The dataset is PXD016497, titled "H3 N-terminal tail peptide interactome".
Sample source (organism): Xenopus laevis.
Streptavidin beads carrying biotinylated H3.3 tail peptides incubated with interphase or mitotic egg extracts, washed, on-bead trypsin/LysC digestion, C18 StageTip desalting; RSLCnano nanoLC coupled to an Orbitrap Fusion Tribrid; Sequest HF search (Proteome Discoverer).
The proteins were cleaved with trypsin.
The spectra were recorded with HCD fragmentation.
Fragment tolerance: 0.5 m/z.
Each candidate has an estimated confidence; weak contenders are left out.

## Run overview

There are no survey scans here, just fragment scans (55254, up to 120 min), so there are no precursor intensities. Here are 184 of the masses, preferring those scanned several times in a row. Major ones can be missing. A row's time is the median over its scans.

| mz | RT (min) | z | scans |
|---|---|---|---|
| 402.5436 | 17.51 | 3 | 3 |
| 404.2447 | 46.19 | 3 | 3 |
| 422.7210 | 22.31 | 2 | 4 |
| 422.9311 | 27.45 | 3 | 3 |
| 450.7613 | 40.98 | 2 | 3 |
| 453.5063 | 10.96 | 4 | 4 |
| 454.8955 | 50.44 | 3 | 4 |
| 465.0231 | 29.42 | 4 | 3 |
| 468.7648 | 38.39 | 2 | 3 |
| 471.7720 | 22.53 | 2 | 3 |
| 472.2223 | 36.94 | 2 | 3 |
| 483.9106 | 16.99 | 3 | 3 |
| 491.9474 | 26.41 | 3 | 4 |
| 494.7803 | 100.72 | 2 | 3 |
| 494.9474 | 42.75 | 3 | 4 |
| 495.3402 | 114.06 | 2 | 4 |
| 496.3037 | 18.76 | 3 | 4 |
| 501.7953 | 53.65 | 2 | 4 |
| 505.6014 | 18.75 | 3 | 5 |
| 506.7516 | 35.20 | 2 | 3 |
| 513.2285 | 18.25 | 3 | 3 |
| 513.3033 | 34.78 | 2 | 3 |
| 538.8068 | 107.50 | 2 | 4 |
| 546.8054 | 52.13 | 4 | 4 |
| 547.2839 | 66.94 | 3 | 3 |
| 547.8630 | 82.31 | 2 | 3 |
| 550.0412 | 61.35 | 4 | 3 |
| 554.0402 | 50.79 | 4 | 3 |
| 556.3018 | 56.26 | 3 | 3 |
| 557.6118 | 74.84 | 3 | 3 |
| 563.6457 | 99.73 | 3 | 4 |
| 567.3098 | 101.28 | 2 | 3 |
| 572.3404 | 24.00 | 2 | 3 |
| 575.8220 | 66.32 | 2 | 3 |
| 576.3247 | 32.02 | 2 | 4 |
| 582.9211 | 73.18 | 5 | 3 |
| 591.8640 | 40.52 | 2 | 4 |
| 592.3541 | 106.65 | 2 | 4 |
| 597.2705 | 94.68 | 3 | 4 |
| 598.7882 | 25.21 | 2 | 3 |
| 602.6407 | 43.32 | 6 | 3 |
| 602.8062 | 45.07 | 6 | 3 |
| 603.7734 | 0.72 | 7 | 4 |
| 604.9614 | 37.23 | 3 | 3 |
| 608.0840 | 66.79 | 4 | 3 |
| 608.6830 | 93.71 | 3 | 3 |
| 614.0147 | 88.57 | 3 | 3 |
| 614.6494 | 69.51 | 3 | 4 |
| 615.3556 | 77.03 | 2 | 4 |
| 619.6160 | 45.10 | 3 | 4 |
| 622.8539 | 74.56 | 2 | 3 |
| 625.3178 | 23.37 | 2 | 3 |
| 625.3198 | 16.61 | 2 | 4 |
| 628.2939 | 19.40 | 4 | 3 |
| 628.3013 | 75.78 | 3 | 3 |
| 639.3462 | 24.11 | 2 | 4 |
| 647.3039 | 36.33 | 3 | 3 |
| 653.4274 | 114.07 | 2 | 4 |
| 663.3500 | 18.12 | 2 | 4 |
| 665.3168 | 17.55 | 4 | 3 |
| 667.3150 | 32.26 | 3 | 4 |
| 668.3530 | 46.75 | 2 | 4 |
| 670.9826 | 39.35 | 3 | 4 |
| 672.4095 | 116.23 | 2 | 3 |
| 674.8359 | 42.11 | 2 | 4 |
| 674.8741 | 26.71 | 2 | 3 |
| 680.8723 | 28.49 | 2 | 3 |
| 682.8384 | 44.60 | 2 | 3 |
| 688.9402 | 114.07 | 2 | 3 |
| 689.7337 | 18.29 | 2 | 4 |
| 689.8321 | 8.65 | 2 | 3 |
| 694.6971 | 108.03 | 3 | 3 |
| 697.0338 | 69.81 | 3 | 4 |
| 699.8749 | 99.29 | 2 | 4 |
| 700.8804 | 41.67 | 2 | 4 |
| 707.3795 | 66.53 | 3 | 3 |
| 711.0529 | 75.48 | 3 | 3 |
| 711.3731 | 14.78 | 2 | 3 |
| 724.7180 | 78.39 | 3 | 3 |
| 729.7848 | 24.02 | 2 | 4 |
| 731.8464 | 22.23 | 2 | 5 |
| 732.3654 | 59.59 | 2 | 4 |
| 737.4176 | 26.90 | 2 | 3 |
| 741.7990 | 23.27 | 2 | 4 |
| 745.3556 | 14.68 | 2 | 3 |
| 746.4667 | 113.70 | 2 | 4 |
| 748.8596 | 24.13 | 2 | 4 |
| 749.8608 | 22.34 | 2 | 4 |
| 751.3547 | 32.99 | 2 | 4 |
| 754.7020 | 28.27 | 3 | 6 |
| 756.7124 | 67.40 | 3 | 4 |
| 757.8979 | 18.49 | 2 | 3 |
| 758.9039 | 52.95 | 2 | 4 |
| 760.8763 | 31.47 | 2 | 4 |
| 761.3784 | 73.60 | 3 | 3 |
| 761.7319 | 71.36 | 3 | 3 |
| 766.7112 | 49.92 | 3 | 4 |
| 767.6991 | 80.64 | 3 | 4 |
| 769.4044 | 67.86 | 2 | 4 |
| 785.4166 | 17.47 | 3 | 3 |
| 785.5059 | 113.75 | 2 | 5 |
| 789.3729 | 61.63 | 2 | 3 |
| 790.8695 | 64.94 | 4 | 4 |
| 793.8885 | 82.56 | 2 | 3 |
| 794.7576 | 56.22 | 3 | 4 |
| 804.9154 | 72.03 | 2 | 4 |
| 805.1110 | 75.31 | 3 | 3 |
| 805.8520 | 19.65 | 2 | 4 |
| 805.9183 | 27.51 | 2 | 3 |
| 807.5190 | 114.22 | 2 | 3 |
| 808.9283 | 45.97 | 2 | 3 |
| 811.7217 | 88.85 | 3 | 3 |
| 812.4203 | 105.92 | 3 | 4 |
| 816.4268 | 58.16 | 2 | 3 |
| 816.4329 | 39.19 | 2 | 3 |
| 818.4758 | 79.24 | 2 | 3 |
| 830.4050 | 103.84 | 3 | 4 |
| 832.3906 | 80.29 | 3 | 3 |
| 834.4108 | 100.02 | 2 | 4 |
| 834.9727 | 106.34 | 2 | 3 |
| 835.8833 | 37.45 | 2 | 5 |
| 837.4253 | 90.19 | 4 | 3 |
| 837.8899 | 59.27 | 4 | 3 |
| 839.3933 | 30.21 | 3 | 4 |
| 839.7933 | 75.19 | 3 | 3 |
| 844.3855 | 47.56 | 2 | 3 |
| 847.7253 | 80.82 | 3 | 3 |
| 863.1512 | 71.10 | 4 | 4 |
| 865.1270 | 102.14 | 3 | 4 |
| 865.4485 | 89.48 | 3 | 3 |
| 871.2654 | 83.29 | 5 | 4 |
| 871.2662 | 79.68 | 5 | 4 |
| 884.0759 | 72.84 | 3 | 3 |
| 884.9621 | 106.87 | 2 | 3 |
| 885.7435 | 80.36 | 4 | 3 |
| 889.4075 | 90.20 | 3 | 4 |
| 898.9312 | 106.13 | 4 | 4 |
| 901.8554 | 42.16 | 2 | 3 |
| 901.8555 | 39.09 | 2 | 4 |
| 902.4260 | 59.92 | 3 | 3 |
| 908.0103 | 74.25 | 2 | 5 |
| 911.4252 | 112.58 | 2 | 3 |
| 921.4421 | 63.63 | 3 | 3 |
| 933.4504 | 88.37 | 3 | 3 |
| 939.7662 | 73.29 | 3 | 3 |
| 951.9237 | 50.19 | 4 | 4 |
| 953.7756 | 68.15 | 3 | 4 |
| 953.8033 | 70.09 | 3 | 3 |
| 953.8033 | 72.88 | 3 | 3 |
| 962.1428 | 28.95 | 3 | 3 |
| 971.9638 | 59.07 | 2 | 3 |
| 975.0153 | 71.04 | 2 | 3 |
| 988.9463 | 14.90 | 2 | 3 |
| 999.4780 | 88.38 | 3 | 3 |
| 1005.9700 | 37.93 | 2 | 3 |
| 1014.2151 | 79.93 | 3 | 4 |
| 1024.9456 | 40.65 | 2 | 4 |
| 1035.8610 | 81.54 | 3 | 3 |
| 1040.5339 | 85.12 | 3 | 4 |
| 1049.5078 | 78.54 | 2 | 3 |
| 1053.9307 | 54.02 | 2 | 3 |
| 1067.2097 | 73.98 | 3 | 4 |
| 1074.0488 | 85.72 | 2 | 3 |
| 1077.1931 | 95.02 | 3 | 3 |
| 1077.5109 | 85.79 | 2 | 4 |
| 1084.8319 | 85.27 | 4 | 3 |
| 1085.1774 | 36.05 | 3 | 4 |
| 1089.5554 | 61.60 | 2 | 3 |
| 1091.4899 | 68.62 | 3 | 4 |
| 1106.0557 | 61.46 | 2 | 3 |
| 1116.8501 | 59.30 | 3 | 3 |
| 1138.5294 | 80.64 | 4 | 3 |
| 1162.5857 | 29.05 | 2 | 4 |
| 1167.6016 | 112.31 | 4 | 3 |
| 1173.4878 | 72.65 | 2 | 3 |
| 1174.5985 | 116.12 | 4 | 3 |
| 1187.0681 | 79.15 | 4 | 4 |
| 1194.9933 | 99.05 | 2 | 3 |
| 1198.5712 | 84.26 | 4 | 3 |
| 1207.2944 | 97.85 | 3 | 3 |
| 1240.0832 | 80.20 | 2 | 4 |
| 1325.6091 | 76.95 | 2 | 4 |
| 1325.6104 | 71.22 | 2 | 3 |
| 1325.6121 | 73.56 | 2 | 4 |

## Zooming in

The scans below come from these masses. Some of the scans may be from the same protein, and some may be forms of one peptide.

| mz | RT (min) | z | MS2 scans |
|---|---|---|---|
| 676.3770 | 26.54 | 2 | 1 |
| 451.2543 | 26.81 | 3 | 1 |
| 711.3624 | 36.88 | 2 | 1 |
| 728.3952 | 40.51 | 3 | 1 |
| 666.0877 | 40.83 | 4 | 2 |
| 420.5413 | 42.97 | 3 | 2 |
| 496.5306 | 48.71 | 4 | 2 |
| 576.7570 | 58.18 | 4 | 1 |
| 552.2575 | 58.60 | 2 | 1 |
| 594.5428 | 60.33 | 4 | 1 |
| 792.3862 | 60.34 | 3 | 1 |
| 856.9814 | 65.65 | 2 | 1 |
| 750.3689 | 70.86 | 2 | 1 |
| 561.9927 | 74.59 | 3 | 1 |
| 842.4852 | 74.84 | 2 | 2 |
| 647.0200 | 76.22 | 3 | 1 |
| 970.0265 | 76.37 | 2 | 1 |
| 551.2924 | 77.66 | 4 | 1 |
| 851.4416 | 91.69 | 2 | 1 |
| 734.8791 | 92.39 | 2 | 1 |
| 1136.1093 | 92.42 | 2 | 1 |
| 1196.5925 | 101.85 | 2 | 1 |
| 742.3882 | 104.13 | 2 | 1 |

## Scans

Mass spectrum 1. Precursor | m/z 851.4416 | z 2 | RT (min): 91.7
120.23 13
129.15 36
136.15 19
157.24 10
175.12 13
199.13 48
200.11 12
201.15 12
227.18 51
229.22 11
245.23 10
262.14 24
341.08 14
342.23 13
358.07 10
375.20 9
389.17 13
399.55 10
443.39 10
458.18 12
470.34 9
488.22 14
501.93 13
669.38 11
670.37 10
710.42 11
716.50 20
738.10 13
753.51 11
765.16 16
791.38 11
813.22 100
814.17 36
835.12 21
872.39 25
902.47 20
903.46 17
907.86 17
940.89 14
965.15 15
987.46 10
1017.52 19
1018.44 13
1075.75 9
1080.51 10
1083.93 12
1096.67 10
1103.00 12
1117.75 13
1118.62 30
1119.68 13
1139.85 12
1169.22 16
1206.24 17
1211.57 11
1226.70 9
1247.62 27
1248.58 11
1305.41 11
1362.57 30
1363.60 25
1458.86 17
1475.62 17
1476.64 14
Matched peaks:
* 175.12 = y1 +R
* 262.14 = y2 +S
* 375.20 = y3 +L
* 488.22 = y4 +L
* 716.50 = y6 +NN
* 902.47 = y7 +W
* 1017.52 = y8 +D
* 1118.62 = y9 +T
* 1247.62 = y10 +E
* 1362.57 = y11 +D
* 1475.62 = y12 +I
* 227.18 = b2 +II
* 470.34 = y4-18
* 199.13 = a2
* 1018.44 = y8 M+1
* 1119.68 = y9 M+1
* 1248.58 = y10 M+1
* 1363.60 = y11 M+1
* 1476.64 = y12 M+1
Ranked matches:
#1 IIIDETDWNNLLSR - confident, 99%

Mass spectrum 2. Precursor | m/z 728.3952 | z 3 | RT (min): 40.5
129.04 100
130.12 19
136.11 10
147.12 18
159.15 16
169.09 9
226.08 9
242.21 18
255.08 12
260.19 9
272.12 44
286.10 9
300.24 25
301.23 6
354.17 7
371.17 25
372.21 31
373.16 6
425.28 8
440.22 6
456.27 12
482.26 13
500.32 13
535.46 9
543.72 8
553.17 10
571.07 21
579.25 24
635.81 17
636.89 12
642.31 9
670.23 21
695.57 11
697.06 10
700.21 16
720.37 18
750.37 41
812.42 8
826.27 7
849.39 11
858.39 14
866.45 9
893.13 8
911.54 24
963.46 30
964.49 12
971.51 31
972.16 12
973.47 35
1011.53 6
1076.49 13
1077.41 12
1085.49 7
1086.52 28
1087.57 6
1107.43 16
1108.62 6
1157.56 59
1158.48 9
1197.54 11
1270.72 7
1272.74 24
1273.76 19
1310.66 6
Matched peaks:
* 147.12 = y1 +K
* 372.21 = y3 +PQ
* 500.32 = y4 +K
* 750.37 = y6 +SY
* 849.39 = y7 +V
* 963.46 = y8 +N
* 1076.49 = y9 +L
* 1272.74 = y11 +PV
* 971.51 = y18^2+
* 242.21 = b2 +LK
* 812.42 = b8
* 911.54 = b9 +V
* 456.27 = b9^2+
* 1107.43 = b11 +PV
* 129.04 = y1-18
* 354.17 = y3-18
* 482.26 = y4-18 or y8^2+
* 136.11 = imm. Y
* 373.16 = y3 M+1
* 964.49 = y8 M+1
* 1108.62 = b11 M+1
* 1273.76 = y11 M+1
Ranked matches:
#1 LKPDEGGDVPVLNVSYKPQK - confident, 99%

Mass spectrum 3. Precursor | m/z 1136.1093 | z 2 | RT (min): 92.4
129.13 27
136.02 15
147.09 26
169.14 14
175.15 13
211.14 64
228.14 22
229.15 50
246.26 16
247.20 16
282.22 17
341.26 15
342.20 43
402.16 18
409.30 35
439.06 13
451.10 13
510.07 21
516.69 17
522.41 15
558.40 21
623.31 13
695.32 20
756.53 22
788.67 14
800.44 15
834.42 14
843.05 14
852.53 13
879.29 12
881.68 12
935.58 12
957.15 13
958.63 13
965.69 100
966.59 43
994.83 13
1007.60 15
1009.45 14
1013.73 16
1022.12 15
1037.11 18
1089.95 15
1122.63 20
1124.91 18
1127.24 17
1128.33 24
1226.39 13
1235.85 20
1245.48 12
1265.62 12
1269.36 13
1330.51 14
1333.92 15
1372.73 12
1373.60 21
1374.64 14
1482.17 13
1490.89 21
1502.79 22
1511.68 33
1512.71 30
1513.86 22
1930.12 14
Matched peaks:
* 147.09 = y1 +K
* 246.26 = y2 +V
* 409.30 = y3 +Y
* 522.41 = y4 +L
* 1007.60 = y8
* 1122.63 = y9 +D
* 1372.73 = y11 +HI
* 881.68 = y14^2+ +LFE
* 1930.12 = y16 +PA
* 965.69 = y16^2+
* 1022.12 = y17^2+ +L
* 229.15 = b2 +(ac)-SV
* 342.20 = b3 +L
* 623.31 = b6 +PAL
* 129.13 = y1-18
* 228.14 = y2-18
* 211.14 = b2-18
* 1127.24 = prec-18^2+
* 136.02 = imm. Y
Ranked matches:
#1 (ac)-SVLPALFEHIDKNQDLYVK - confident, 99%

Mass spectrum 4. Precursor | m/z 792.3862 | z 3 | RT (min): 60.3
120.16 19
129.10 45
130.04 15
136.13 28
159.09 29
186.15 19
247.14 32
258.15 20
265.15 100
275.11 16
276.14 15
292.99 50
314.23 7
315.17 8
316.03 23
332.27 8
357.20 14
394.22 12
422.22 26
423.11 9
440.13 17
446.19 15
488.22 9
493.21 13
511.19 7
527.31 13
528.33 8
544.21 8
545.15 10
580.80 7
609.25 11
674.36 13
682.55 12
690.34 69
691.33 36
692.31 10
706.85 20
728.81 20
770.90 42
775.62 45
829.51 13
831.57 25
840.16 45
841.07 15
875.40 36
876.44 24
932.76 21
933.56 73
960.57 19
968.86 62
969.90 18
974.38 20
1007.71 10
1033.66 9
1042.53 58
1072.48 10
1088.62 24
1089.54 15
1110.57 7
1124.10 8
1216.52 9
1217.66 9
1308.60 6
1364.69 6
Matched peaks:
* 332.27 = y3 +QGK
* 446.19 = y4 +N
* 690.34 = y6 +PF
* 875.40 = y8 +GK
* 974.38 = y9 +V
* 1088.62 = y10 +N
* 545.15 = y10^2+
* 1216.52 = y11 +K
* 609.25 = y11^2+
* 682.55 = y12^2+ +F
* 775.62 = y14^2+ +GE
* 840.16 = y15^2+ +E
* 932.76 = y16^2+ +W
* 968.86 = y17^2+ +A
* 292.99 = b2 +EY
* 440.13 = b3 +F
* 511.19 = b4 +A
* 129.10 = y1-18
* 186.15 = y2-18
* 314.23 = y3-18
* 315.17 = y3-17
* 275.11 = b2-18
* 422.22 = b3-18
* 493.21 = b4-18
* 265.15 = a2
* 120.16 = imm. F
* 136.13 = imm. Y
* 159.09 = imm. W
* 423.11 = b3-18 M+1
* 691.33 = y6 M+1
* 876.44 = y8 M+1
* 1089.54 = y10 M+1
Ranked matches:
#1 EYFAWEGEFKNVGKPFNQGK - confident, 99%

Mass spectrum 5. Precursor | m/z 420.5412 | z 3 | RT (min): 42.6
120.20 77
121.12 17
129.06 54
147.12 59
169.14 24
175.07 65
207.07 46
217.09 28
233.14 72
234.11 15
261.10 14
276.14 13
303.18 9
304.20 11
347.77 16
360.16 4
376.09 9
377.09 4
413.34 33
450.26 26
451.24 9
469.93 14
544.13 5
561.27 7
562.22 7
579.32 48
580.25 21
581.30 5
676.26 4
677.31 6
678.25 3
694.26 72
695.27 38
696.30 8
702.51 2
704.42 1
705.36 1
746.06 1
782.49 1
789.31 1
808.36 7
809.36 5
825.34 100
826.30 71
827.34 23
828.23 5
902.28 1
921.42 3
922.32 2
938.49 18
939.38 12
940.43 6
Matched peaks:
* 303.18 = y2 +KR
* 450.26 = y3 +F
* 579.32 = y4 +E
* 694.26 = y5 +D
* 347.77 = y5^2+
* 825.34 = y6 +M
* 413.34 = y6^2+
* 276.14 = y6^3+
* 938.49 = y7 +I
* 469.93 = y7^2+
* 561.27 = y4-18
* 676.26 = y5-18
* 677.31 = y5-17
* 808.36 = y6-17
* 921.42 = y7-17
* 304.20 = b3-18
* 147.12 = a2
* 175.07 = y1 or b2
* 120.20 = imm. F
* 451.24 = y3 M+1
* 580.25 = y4 M+1
* 678.25 = y5-17 M+1
* 695.27 = y5 M+1
* 809.36 = y6-17 M+1
* 922.32 = y7-17 M+1
Ranked matches:
#1 SSFIMDEFKR - confident, 99%

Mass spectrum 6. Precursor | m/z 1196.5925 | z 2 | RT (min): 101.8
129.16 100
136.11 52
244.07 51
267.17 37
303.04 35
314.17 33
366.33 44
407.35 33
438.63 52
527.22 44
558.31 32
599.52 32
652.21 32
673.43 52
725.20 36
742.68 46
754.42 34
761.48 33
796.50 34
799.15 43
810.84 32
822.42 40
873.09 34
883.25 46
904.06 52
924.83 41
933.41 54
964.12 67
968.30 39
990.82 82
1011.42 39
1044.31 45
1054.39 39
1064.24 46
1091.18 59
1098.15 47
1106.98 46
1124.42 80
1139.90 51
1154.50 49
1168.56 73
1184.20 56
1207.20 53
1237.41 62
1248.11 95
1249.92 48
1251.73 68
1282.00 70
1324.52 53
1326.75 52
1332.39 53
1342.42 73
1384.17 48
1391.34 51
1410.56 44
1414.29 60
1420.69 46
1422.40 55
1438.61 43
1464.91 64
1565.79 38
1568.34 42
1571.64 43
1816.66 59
Matched peaks: none
Ranked matches: no reliable match

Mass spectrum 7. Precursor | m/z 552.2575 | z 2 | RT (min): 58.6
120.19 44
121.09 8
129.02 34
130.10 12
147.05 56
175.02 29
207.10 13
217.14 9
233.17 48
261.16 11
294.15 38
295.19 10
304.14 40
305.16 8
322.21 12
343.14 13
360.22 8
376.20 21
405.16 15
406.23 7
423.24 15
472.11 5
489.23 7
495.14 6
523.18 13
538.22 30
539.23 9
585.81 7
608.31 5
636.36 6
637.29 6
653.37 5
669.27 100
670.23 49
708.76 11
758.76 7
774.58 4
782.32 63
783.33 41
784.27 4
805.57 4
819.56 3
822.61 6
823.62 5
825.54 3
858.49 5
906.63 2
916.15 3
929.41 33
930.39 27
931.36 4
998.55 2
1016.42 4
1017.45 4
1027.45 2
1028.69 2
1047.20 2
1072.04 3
Compared with scan 5, the neutral mass is about 156.10 Da lighter. Shifted by that mass: scan 5's y4 to 423.24 (y3 here), y5 to 538.22 (y4 here), y6 to 669.27 (y5 here), y7 to 782.32 (y6 here).
Matched peaks:
* 423.24 = y3 +EFK
* 538.22 = y4 +D
* 669.27 = y5 +M
* 782.32 = y6 +I
* 929.41 = y7 +F
* 1016.42 = y8 +S
* 175.02 = b2 +SS
* 322.21 = b3 +F
* 129.02 = y1-18
* 405.16 = y3-18
* 998.55 = y8-18
* 304.14 = b3-18
* 147.05 = y1 or a2
* 294.15 = y2 or a3
* 120.19 = imm. F
* 539.23 = y4 M+1
* 670.23 = y5 M+1
* 783.33 = y6 M+1
Ranked matches:
#1 SSFIMDEFK - confident, 99%

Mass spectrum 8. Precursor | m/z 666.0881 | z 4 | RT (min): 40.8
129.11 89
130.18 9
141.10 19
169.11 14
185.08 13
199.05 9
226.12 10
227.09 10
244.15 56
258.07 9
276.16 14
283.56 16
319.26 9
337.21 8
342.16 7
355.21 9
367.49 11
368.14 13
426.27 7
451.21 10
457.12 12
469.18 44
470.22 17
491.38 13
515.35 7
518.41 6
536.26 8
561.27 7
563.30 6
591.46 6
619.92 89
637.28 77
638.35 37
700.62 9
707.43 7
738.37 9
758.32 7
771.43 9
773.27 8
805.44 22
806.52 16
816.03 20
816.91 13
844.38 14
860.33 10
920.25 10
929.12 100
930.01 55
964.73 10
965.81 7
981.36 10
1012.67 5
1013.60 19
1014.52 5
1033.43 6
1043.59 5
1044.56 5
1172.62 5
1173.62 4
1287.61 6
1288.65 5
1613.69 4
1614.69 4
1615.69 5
Matched peaks:
* 244.15 = y2 +PK
* 515.35 = y5 +AAE
* 258.07 = y5^2+
* 1043.59 = y10
* 1172.62 = y11 +E
* 1287.61 = y12 +D
* 700.62 = y13^2+ +L
* 758.32 = y14^2+ +D
* 816.03 = y15^2+ +D
* 929.12 = y17^2+ +PE
* 619.92 = y17^3+
* 964.73 = y18^2+ +A
* 469.18 = b5
* 283.56 = b6^2+ +P
* 637.28 = b7 +A
* 319.26 = b7^2+
* 368.14 = b8^2+ +P
* 805.44 = b9 +A
* 129.11 = y1-18
* 226.12 = y2-18
* 355.21 = y3-18
* 426.27 = y4-18
* 1613.69 = y15-17
* 451.21 = b5-18
* 844.38 = b17-18^2+
* 470.22 = b5 M+1
* 638.35 = b7 M+1
* 1173.62 = y11 M+1
* 1288.65 = y12 M+1
* 1614.69 = y15-17 M+1
Ranked matches:
#1 KATPAPAPAPEDDLDESEKALAAEPK - possible, 45%
#2 KAAPTPAPAPEDDLDESEKALAAEPK - possible, 45%
More than one peptide fits the precursor and some of the fragments.

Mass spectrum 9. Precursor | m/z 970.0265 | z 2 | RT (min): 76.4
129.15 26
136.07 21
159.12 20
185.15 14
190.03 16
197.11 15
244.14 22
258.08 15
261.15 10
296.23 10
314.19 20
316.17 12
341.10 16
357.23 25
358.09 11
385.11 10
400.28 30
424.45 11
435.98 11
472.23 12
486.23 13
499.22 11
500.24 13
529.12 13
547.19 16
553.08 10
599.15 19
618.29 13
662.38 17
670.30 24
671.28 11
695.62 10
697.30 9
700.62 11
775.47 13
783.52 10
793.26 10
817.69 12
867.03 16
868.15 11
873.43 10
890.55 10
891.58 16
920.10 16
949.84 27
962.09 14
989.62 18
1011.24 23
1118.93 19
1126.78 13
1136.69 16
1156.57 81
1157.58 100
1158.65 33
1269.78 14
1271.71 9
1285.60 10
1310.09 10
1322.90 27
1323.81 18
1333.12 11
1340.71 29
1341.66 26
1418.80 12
Matched peaks:
* 873.43 = y7
* 1156.57 = y10 +PSV
* 1269.78 = y11 +I
* 1340.71 = y12 +A
* 185.15 = b2 +LA
* 314.19 = b3 +E
* 500.24 = b4 +W
* 599.15 = b5 +V
* 670.30 = b6 +A
* 783.52 = b7 +I
* 697.30 = y5-18
* 472.23 = a4
* 159.12 = imm. W
* 671.28 = b6 M+1
* 1341.66 = y12 M+1
Ranked matches:
#1 LAEWVAIPSVSAWPEKR - confident, 99%

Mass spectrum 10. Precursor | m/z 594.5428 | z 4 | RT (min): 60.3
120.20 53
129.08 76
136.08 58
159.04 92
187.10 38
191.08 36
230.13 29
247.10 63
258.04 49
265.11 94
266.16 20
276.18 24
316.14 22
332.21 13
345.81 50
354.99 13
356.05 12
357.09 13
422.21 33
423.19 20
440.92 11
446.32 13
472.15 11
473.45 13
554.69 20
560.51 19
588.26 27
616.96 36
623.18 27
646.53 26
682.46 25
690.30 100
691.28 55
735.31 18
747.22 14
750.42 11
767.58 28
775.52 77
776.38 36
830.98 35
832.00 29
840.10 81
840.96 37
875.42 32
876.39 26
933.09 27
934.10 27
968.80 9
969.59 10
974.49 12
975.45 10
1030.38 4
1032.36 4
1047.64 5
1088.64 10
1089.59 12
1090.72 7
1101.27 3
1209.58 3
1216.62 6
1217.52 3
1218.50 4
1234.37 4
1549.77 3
The same neutral mass as scan 4, at another charge and at about the same time. The peaks in common include that scan's y9, y10, y11, y12^2+, y14^2+, y15^2+, y16^2+ and y17^2+.
Matched peaks:
* 332.21 = y3 +QGK
* 446.32 = y4 +N
* 690.30 = y6 +PF
* 345.81 = y6^2+
* 875.42 = y8 +GK
* 974.49 = y9 +V
* 1088.64 = y10 +N
* 1216.62 = y11 +K
* 682.46 = y12^2+ +F
* 747.22 = y13^2+ +E
* 1549.77 = y14 +G
* 775.52 = y14^2+
* 840.10 = y15^2+ +E
* 560.51 = y15^3+
* 933.09 = y16^2+ +W
* 968.80 = y17^2+ +A
* 129.08 = y1-18
* 422.21 = b3-18
* 265.11 = a2
* 120.20 = imm. F
* 136.08 = imm. Y
* 159.04 = imm. W
* 691.28 = y6 M+1
* 975.45 = y9 M+1
* 1217.52 = y11 M+1
Ranked matches:
#1 EYFAWEGEFKNVGKPFNQGK - confident, 99%

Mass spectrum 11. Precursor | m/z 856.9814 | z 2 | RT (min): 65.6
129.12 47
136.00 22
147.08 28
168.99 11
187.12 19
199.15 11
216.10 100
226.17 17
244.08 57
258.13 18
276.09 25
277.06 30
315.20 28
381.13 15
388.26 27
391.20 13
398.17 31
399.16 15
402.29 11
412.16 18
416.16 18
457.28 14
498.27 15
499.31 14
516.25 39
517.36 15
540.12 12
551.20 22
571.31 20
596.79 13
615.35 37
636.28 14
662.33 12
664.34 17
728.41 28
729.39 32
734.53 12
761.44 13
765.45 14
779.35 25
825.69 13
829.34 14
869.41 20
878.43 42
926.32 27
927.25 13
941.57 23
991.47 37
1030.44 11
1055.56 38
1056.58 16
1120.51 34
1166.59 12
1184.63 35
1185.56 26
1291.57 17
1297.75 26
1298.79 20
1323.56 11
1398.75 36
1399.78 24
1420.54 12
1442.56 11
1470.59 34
Matched peaks:
* 147.08 = y1 +K
* 388.26 = y3 +LQ
* 516.25 = y4 +Q
* 615.35 = y5 +V
* 728.41 = y6 +L
* 941.57 = y8 +NV
* 1055.56 = y9 +N
* 1184.63 = y10 +E
* 1297.75 = y11 +L
* 1398.75 = y12 +T
* 216.10 = b2 +TN
* 315.20 = b3 +V
* 416.16 = b4 +T
* 129.12 = y1-18
* 258.13 = y2-17
* 498.27 = y4-18
* 1166.59 = y10-18
* 199.15 = b2-17
* 398.17 = b4-18
* 869.41 = b8-17
* 517.36 = y4 M+1
* 1056.58 = y9 M+1
* 1185.56 = y10 M+1
* 1298.79 = y11 M+1
* 1399.78 = y12 M+1
Ranked matches:
#1 TNVTLENNVLVQLQK - confident, 99%

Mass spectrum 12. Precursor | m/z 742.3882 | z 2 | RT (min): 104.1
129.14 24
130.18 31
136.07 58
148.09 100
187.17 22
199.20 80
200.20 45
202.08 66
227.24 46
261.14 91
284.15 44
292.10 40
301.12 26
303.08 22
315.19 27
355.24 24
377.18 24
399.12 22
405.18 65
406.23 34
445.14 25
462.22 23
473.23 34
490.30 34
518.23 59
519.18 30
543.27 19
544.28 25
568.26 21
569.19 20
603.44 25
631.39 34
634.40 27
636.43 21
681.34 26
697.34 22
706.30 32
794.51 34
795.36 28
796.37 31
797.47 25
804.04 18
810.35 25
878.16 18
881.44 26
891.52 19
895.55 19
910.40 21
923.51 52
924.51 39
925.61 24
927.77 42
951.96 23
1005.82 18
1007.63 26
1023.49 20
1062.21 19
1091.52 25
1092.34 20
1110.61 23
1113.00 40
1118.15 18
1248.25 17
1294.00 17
Matched peaks:
* 148.09 = y1 +E
* 261.14 = y2 +L
* 462.22 = y4 +SN
* 227.24 = b2 +LL
* 284.15 = b3 +G
* 355.24 = b4 +A
* 518.23 = b5 +Y
* 631.39 = b6 +L
* 794.51 = b7 +Y
* 923.51 = b8 +E
* 445.14 = y4-17
* 543.27 = y5-18
* 544.28 = y5-17
* 1091.52 = b10-18
* 199.20 = a2
* 490.30 = a5
* 603.44 = a6
* 895.55 = a8
* 136.07 = imm. Y
* 924.51 = b8 M+1
* 1092.34 = b10-18 M+1
Ranked matches:
#1 LLGAYLYEVSNLE - confident, 99%

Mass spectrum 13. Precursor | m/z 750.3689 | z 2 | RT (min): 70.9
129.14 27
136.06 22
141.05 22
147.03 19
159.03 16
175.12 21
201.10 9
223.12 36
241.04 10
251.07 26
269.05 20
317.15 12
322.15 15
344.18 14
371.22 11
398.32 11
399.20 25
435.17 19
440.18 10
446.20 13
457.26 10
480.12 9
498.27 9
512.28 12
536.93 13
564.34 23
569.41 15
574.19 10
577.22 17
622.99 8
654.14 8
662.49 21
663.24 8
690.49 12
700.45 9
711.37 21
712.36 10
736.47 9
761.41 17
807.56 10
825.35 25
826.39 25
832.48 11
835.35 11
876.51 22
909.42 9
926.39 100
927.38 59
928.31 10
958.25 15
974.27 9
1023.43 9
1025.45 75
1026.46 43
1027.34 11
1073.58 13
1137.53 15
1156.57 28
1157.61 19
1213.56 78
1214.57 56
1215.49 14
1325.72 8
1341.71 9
Matched peaks:
* 175.12 = y1 +R
* 322.15 = y2 +F
* 435.17 = y3 +I
* 564.34 = y4 +E
* 711.37 = y5 +F
* 825.35 = y6 +N
* 926.39 = y7 +T
* 1025.45 = y8 +V
* 1156.57 = y9 +M
* 1213.56 = y10 +G
* 1341.71 = y11 +Q
* 159.03 = b2 +GT
* 344.18 = b4 +QG
* 574.19 = b6 +MV
* 1325.72 = b12
* 909.42 = y7-17
* 141.05 = b2-18
* 269.05 = b3-18
* 712.36 = y5 M+1
* 927.38 = y7 M+1
* 1026.46 = y8 M+1
* 1157.61 = y9 M+1
* 1214.57 = y10 M+1
Ranked matches:
#1 GTQGMVTNFEIFR - confident, 99%

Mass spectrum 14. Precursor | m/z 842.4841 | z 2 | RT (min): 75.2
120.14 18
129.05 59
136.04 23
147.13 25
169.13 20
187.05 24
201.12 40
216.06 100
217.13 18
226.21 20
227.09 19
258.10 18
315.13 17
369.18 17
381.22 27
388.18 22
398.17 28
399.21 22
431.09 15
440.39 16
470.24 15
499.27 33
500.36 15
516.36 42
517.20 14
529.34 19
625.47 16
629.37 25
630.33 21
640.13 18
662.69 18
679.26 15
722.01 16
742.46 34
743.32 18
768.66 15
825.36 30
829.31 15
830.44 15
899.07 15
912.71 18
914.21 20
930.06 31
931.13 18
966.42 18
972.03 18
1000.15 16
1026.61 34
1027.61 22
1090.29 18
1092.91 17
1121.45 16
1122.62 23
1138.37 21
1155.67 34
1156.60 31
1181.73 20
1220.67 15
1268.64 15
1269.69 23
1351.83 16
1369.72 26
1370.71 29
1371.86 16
Matched peaks:
* 147.13 = y1 +K
* 516.36 = y4 +QLQ
* 629.37 = y5 +I
* 742.46 = y6 +L
* 912.71 = y8 +GI
* 1026.61 = y9 +N
* 1155.67 = y10 +E
* 1268.64 = y11 +L
* 1369.72 = y12 +T
* 216.06 = b2 +TN
* 315.13 = b3 +V
* 529.34 = b5 +TL
* 829.31 = b8 +ENG
* 129.05 = y1-18
* 258.10 = y2-17
* 499.27 = y4-17
* 398.17 = b4-18
* 388.18 = y3 or a4
* 500.36 = y4-17 M+1
* 517.20 = y4 M+1
* 743.32 = y6 M+1
* 1027.61 = y9 M+1
* 1156.60 = y10 M+1
Ranked matches:
#1 TNVTLENGILIQLQK - confident, 99%

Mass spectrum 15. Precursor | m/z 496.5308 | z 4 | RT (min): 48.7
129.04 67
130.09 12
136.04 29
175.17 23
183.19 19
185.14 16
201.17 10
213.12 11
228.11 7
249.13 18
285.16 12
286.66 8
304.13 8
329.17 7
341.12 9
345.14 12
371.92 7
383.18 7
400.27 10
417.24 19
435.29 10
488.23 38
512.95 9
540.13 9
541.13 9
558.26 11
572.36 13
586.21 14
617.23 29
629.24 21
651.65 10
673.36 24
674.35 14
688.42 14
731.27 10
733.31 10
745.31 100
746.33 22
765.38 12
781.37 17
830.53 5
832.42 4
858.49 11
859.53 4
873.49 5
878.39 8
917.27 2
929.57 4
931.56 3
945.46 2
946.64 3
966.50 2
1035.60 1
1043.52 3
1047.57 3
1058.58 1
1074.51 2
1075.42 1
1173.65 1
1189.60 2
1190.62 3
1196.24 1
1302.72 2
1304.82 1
Matched peaks:
* 175.17 = y1 +R
* 435.29 = y3 +LF
* 572.36 = y4 +H
* 286.66 = y4^2+
* 673.36 = y5 +T
* 873.49 = y7 +TV
* 1074.51 = y9 +SN
* 1189.60 = y10 +D
* 1302.72 = y11 +L
* 878.39 = y15^2+
* 228.11 = b2 +KV
* 285.16 = b5^2+ +PDK
* 341.12 = b6^2+ +L
* 417.24 = y3-18
* 586.21 = y15^3+ or y10-18^2+
* 674.35 = y5 M+1
* 1075.42 = y9 M+1
Ranked matches:
#1 KVPDKLLDSNTVTHLFR - confident, 99%

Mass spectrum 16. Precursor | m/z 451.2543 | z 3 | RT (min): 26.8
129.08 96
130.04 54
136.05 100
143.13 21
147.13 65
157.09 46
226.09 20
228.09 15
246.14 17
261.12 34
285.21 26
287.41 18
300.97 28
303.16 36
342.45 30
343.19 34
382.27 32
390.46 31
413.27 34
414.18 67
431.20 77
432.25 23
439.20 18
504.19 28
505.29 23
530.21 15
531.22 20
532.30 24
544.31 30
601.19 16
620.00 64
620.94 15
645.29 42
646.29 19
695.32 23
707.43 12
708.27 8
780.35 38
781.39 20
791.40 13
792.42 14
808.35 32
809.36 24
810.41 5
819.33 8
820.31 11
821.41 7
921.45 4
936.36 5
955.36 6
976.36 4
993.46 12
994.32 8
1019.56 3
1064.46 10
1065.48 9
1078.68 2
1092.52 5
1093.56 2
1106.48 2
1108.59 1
Matched peaks:
* 147.13 = y1 +K
* 246.14 = y2 +V
* 303.16 = y3 +G
* 431.20 = y4 +Q
* 544.31 = y5 +I
* 707.43 = y6 +Y
* 821.41 = y7 +N
* 620.00 = y10^2+ +NRF
* 228.09 = b2 +LN
* 531.22 = b4 +RF
* 645.29 = b5 +N
* 808.35 = b6 +Y
* 921.45 = b7 +I
* 1106.48 = b9 +QG
* 129.08 = y1-18
* 285.21 = y3-18
* 413.27 = y4-18
* 136.05 = imm. Y
* 432.25 = y4 M+1
* 646.29 = b5 M+1
Ranked matches:
#1 LNRFNYIQGVK - confident, 99%

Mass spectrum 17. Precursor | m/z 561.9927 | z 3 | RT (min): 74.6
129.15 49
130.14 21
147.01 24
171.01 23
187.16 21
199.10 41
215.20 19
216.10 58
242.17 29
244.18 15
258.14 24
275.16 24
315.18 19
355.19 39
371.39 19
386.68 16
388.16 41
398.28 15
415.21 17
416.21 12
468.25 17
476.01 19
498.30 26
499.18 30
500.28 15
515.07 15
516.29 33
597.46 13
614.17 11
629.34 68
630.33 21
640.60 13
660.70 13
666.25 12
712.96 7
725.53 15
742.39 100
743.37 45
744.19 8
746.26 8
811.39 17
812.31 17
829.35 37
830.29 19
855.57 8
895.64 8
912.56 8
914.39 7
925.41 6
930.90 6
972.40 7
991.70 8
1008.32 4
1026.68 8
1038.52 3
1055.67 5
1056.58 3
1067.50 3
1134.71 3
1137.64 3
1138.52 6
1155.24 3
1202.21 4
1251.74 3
The same neutral mass as scan 14, at another charge. Recurring here: that scan's b2, b8, y1, y4, y5, y6, y8 and y9.
Matched peaks:
* 147.01 = y1 +K
* 275.16 = y2 +Q
* 388.16 = y3 +L
* 516.29 = y4 +Q
* 629.34 = y5 +I
* 742.39 = y6 +L
* 855.57 = y7 +I
* 912.56 = y8 +G
* 1026.68 = y9 +N
* 216.10 = b2 +TN
* 386.68 = b7^2+
* 829.35 = b8 +G
* 415.21 = b8^2+
* 1055.67 = b10 +IL
* 258.14 = y2-17
* 498.30 = y4-18
* 1137.64 = y10-18
* 1138.52 = y10-17
* 1251.74 = y11-17
* 199.10 = b2-17
* 811.39 = b8-18
* 812.31 = b8-17
* 925.41 = b9-17
* 1038.52 = b10-17
* 315.18 = b3 or y5^2+
* 743.37 = y6 M+1
* 830.29 = b8 M+1
* 1056.58 = b10 M+1
Ranked matches:
#1 TNVTLENGILIQLQK - confident, 99%

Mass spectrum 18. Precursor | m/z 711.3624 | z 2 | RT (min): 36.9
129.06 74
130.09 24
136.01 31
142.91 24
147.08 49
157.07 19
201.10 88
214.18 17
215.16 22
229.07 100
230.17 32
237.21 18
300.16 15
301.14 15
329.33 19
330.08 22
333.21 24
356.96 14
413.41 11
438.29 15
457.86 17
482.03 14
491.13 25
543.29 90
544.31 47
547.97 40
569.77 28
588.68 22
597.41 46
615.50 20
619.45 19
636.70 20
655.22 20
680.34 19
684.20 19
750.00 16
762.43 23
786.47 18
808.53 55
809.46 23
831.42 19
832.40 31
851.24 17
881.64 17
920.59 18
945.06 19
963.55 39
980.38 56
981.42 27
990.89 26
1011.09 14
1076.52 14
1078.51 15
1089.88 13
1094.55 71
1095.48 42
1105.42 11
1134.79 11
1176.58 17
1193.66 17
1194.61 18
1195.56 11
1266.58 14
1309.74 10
Matched peaks:
* 147.08 = y1 +K
* 333.21 = y2 +W
* 543.29 = y4 +PL
* 680.34 = y5 +H
* 808.53 = y7 +GA
* 980.38 = y9 +GD
* 1094.55 = y10 +N
* 547.97 = y10^2+
* 1193.66 = y11 +V
* 597.41 = y11^2+
* 229.07 = b2 +ID
* 129.06 = y1-18
* 1076.52 = y10-18
* 1176.58 = y11-17
* 201.10 = a2
* 300.16 = a3
* 809.46 = y7 M+1
* 981.42 = y9 M+1
* 1095.48 = y10 M+1
Ranked matches:
#1 IDVNGDGAHPLWK - confident, 99%

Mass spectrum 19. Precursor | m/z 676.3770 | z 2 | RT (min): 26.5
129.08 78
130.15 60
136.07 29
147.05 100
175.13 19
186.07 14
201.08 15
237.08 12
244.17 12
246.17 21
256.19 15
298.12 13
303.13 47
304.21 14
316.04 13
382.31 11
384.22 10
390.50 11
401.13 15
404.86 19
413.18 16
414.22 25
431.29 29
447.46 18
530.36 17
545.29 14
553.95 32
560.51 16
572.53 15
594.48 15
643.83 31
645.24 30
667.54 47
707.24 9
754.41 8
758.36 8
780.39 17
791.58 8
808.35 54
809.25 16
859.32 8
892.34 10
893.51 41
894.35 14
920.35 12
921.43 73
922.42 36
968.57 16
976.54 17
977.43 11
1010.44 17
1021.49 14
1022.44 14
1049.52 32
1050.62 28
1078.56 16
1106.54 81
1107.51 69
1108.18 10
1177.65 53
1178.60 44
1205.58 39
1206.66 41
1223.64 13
Same neutral mass as scan 16, at another charge and at about the same time. Recurring here: scan 16's b6, b7, b9, y1, y2, y3, y4 and y6.
Matched peaks:
* 147.05 = y1 +K
* 246.17 = y2 +V
* 303.13 = y3 +G
* 431.29 = y4 +Q
* 707.24 = y6 +YI
* 968.57 = y8 +FN
* 384.22 = b3 +LNR
* 645.24 = b5 +FN
* 808.35 = b6 +Y
* 404.86 = b6^2+
* 921.43 = b7 +I
* 1049.52 = b8 +Q
* 1106.54 = b9 +G
* 553.95 = b9^2+
* 1205.58 = b10 +V
* 129.08 = y1-18
* 413.18 = y4-18
* 414.22 = y4-17
* 780.39 = a6
* 1021.49 = a8
* 1078.56 = a9
* 667.54 = prec-18^2+
* 136.07 = imm. Y
* 809.25 = b6 M+1
* 922.42 = b7 M+1
* 1107.51 = b9 M+1
Ranked matches:
#1 LNRFNYIQGVK - confident, 99%

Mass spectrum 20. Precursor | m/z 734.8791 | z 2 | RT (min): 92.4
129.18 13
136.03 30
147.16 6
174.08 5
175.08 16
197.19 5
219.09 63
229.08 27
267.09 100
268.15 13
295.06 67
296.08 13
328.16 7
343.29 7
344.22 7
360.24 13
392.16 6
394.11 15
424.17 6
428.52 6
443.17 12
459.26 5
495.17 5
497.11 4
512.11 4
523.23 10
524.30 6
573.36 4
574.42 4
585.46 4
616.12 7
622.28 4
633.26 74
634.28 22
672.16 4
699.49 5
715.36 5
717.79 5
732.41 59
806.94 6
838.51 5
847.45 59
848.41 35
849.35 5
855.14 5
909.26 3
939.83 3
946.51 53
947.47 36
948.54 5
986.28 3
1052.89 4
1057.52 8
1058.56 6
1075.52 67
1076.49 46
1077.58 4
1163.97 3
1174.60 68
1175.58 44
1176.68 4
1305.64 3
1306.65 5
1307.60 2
Matched peaks:
* 175.08 = y1 +R
* 633.26 = y5
* 732.41 = y6 +V
* 847.45 = y7 +D
* 424.17 = y7^2+
* 946.51 = y8 +V
* 1075.52 = y9 +E
* 1174.60 = y10 +V
* 1305.64 = y11 +M
* 295.06 = b2 +YM
* 394.11 = b3 +V
* 523.23 = b4 +E
* 622.28 = b5 +V
* 715.36 = y6-17
* 1057.52 = y9-18
* 267.09 = a2
* 495.17 = a4
* 634.28 = y5 M+1
* 848.41 = y7 M+1
* 947.47 = y8 M+1
* 1076.49 = y9 M+1
* 1175.58 = y10 M+1
Ranked matches:
#1 YMVEVDVPFLTR - confident, 99%

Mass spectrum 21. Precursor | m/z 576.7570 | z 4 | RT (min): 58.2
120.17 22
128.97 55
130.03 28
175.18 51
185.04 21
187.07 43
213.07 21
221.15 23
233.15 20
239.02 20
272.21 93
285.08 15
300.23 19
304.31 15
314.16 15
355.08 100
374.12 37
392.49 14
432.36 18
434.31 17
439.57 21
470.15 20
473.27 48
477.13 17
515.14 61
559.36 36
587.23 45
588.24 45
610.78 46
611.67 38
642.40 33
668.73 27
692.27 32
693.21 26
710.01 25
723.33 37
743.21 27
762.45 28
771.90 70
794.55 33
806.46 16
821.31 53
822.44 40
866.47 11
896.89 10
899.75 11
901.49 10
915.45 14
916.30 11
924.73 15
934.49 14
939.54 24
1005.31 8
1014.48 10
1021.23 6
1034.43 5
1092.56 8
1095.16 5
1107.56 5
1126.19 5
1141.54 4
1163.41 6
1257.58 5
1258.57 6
Matched peaks:
* 692.27 = y6
* 610.78 = y12^2+
* 743.21 = b14^2+
* 710.01 = y14-18^2+
* 304.31 = b3-18
* 1257.58 = a12
* 175.18 = y1 or b2
* 762.45 = y15^2+ or b15-18^2+
* 120.17 = imm. F
Ranked matches:
#1 SSFNECISESSNQAGAISESTR - likely, 70%
#2 other - unlikely, 30%

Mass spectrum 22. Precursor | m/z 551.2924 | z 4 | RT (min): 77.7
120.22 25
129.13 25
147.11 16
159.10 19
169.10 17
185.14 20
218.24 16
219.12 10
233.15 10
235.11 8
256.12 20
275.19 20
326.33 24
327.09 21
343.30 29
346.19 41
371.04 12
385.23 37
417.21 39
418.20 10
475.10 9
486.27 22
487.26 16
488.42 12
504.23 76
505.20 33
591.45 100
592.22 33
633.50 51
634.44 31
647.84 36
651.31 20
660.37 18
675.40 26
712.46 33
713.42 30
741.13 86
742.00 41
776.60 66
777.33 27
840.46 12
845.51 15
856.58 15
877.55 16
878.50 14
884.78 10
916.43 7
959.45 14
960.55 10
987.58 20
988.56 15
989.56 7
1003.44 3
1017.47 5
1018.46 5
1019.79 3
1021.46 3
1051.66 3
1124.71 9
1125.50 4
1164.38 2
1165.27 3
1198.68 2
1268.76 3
Matched peaks:
* 147.11 = y1 +K
* 218.24 = y2 +A
* 275.19 = y3 +G
* 346.19 = y4 +A
* 417.21 = y5 +A
* 504.23 = y6 +S
* 651.31 = y7 +F
* 326.33 = y7^2+
* 1021.46 = y11
* 343.30 = b2 +WR
* 987.58 = b8
* 1124.71 = b9 +H
* 591.45 = b10^2+ +G
* 647.84 = b11^2+ +I
* 712.46 = b12^2+ +E
* 741.13 = b13^2+ +G
* 776.60 = b14^2+ +A
* 129.13 = y1-18
* 486.27 = y6-18
* 1003.44 = y11-18
* 159.10 = imm. W
* 418.20 = y5 M+1
* 505.20 = y6 M+1
* 988.56 = b8 M+1
Ranked matches:
#1 WRFPSLSLHGIEGAFSAAGAK - confident, 99%

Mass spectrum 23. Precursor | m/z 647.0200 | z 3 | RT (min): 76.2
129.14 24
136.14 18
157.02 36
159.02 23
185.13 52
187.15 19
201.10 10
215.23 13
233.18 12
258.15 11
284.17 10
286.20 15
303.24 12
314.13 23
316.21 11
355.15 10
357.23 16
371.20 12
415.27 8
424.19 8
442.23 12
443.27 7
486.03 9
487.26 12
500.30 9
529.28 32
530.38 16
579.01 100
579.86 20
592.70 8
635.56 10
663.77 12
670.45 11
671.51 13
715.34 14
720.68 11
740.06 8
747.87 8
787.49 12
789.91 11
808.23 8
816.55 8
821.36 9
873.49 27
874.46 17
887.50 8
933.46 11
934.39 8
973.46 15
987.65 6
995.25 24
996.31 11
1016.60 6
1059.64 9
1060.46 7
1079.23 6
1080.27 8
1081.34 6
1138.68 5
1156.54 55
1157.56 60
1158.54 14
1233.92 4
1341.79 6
Same neutral mass as scan 9, at another charge and at about the same time. The peaks in common include that scan's b2, b3, b4, b6, y7 and y10.
Matched peaks:
* 303.24 = y2 +KR
* 529.28 = y4 +PE
* 715.34 = y5 +W
* 873.49 = y7 +SA
* 487.26 = y8^2+ +V
* 1059.64 = y9 +S
* 1156.54 = y10 +P
* 579.01 = y10^2+
* 635.56 = y11^2+ +I
* 424.19 = y11^3+
* 720.68 = y13^2+ +VA
* 185.13 = b2 +LA
* 314.13 = b3 +E
* 500.30 = b4 +W
* 670.45 = b6 +VA
* 415.27 = y3-17
* 1138.68 = y10-18
* 157.02 = a2 or y1-18
* 286.20 = y2-17 or a3
* 159.02 = imm. W
* 874.46 = y7 M+1
* 1060.46 = y9 M+1
Ranked matches:
#1 LAEWVAIPSVSAWPEKR - confident, 99%

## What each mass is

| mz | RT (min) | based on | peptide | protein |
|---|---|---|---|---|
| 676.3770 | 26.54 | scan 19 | LNRFNYIQGVK | cndp2.S |
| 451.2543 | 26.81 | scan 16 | LNRFNYIQGVK | cndp2.S |
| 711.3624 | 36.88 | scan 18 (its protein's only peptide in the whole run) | IDVNGDGAHPLWK | phospholipid-hydroperoxide glutathione peroxidase (A0A974DTF8) (rests on one peptide) |
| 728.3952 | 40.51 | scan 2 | LKPDEGGDVPVLNVSYKPQK | abce1.S |
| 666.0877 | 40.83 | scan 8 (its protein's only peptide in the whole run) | KATPAPAPAPEDDLDESEKALAAEPK (only a guess) | eef1g-b, if the peptide is right (rests on one peptide) |
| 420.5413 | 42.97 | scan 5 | SSFIMDEFKR | eef1g-a (or a close relative) |
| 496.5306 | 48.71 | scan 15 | KVPDKLLDSNTVTHLFR | psma6.L |
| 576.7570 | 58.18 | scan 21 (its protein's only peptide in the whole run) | SSFNECISESSNQAGAISESTR (uncertain) | zfhx3.L, if the peptide is right (rests on one peptide) |
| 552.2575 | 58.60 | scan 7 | SSFIMDEFK | eef1g-a (or a close relative) |
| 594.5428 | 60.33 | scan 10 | EYFAWEGEFKNVGKPFNQGK | eef1g-a |
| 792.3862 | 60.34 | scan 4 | EYFAWEGEFKNVGKPFNQGK | eef1g-a |
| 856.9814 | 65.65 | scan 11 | TNVTLENNVLVQLQK | a variant or close relative of MGC82636 protein (Q6GPT0) |
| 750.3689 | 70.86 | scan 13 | GTQGMVTNFEIFR | eif3b |
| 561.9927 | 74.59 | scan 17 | TNVTLENGILIQLQK | MGC82636 protein (Q6GPT0) |
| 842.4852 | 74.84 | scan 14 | TNVTLENGILIQLQK | MGC82636 protein (Q6GPT0) |
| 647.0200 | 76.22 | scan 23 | LAEWVAIPSVSAWPEKR | cndp2.S |
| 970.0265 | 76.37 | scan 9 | LAEWVAIPSVSAWPEKR | cndp2.S |
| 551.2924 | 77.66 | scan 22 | WRFPSLSLHGIEGAFSAAGAK | cndp2.S |
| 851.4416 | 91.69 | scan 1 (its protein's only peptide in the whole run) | IIIDETDWNNLLSR | cep44 (rests on one peptide) |
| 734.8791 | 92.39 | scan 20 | YMVEVDVPFLTR | MGC82636 protein (Q6GPT0) |
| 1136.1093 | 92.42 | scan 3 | (ac)-SVLPALFEHIDKNQDLYVK | cndp2.S |
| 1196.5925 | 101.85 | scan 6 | unknown | - |
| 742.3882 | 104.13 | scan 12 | LLGAYLYEVSNLE | cndp2.S |

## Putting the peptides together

- Scans 3, 9, 12, 16, 19, 22 and 23: 5 peptides of Cytosolic non-specific dipeptidase (cndp2.S, Q7T0R7). These scans cover residues 2-20, 22-38, 309-329 and 451-474 of its 474 residues.
- Scans 4, 5, 7 and 10: 3 peptides of Elongation factor 1-gamma-A (eef1g-a, P26642). These scans cover residues 285-294 and 414-433 of its 436 residues. 2 of the peptides could also come from a close relative.
- Scans 11, 14, 17 and 20: 3 peptides of MGC82636 protein (MGC82636, Q6GPT0) or of its close relatives.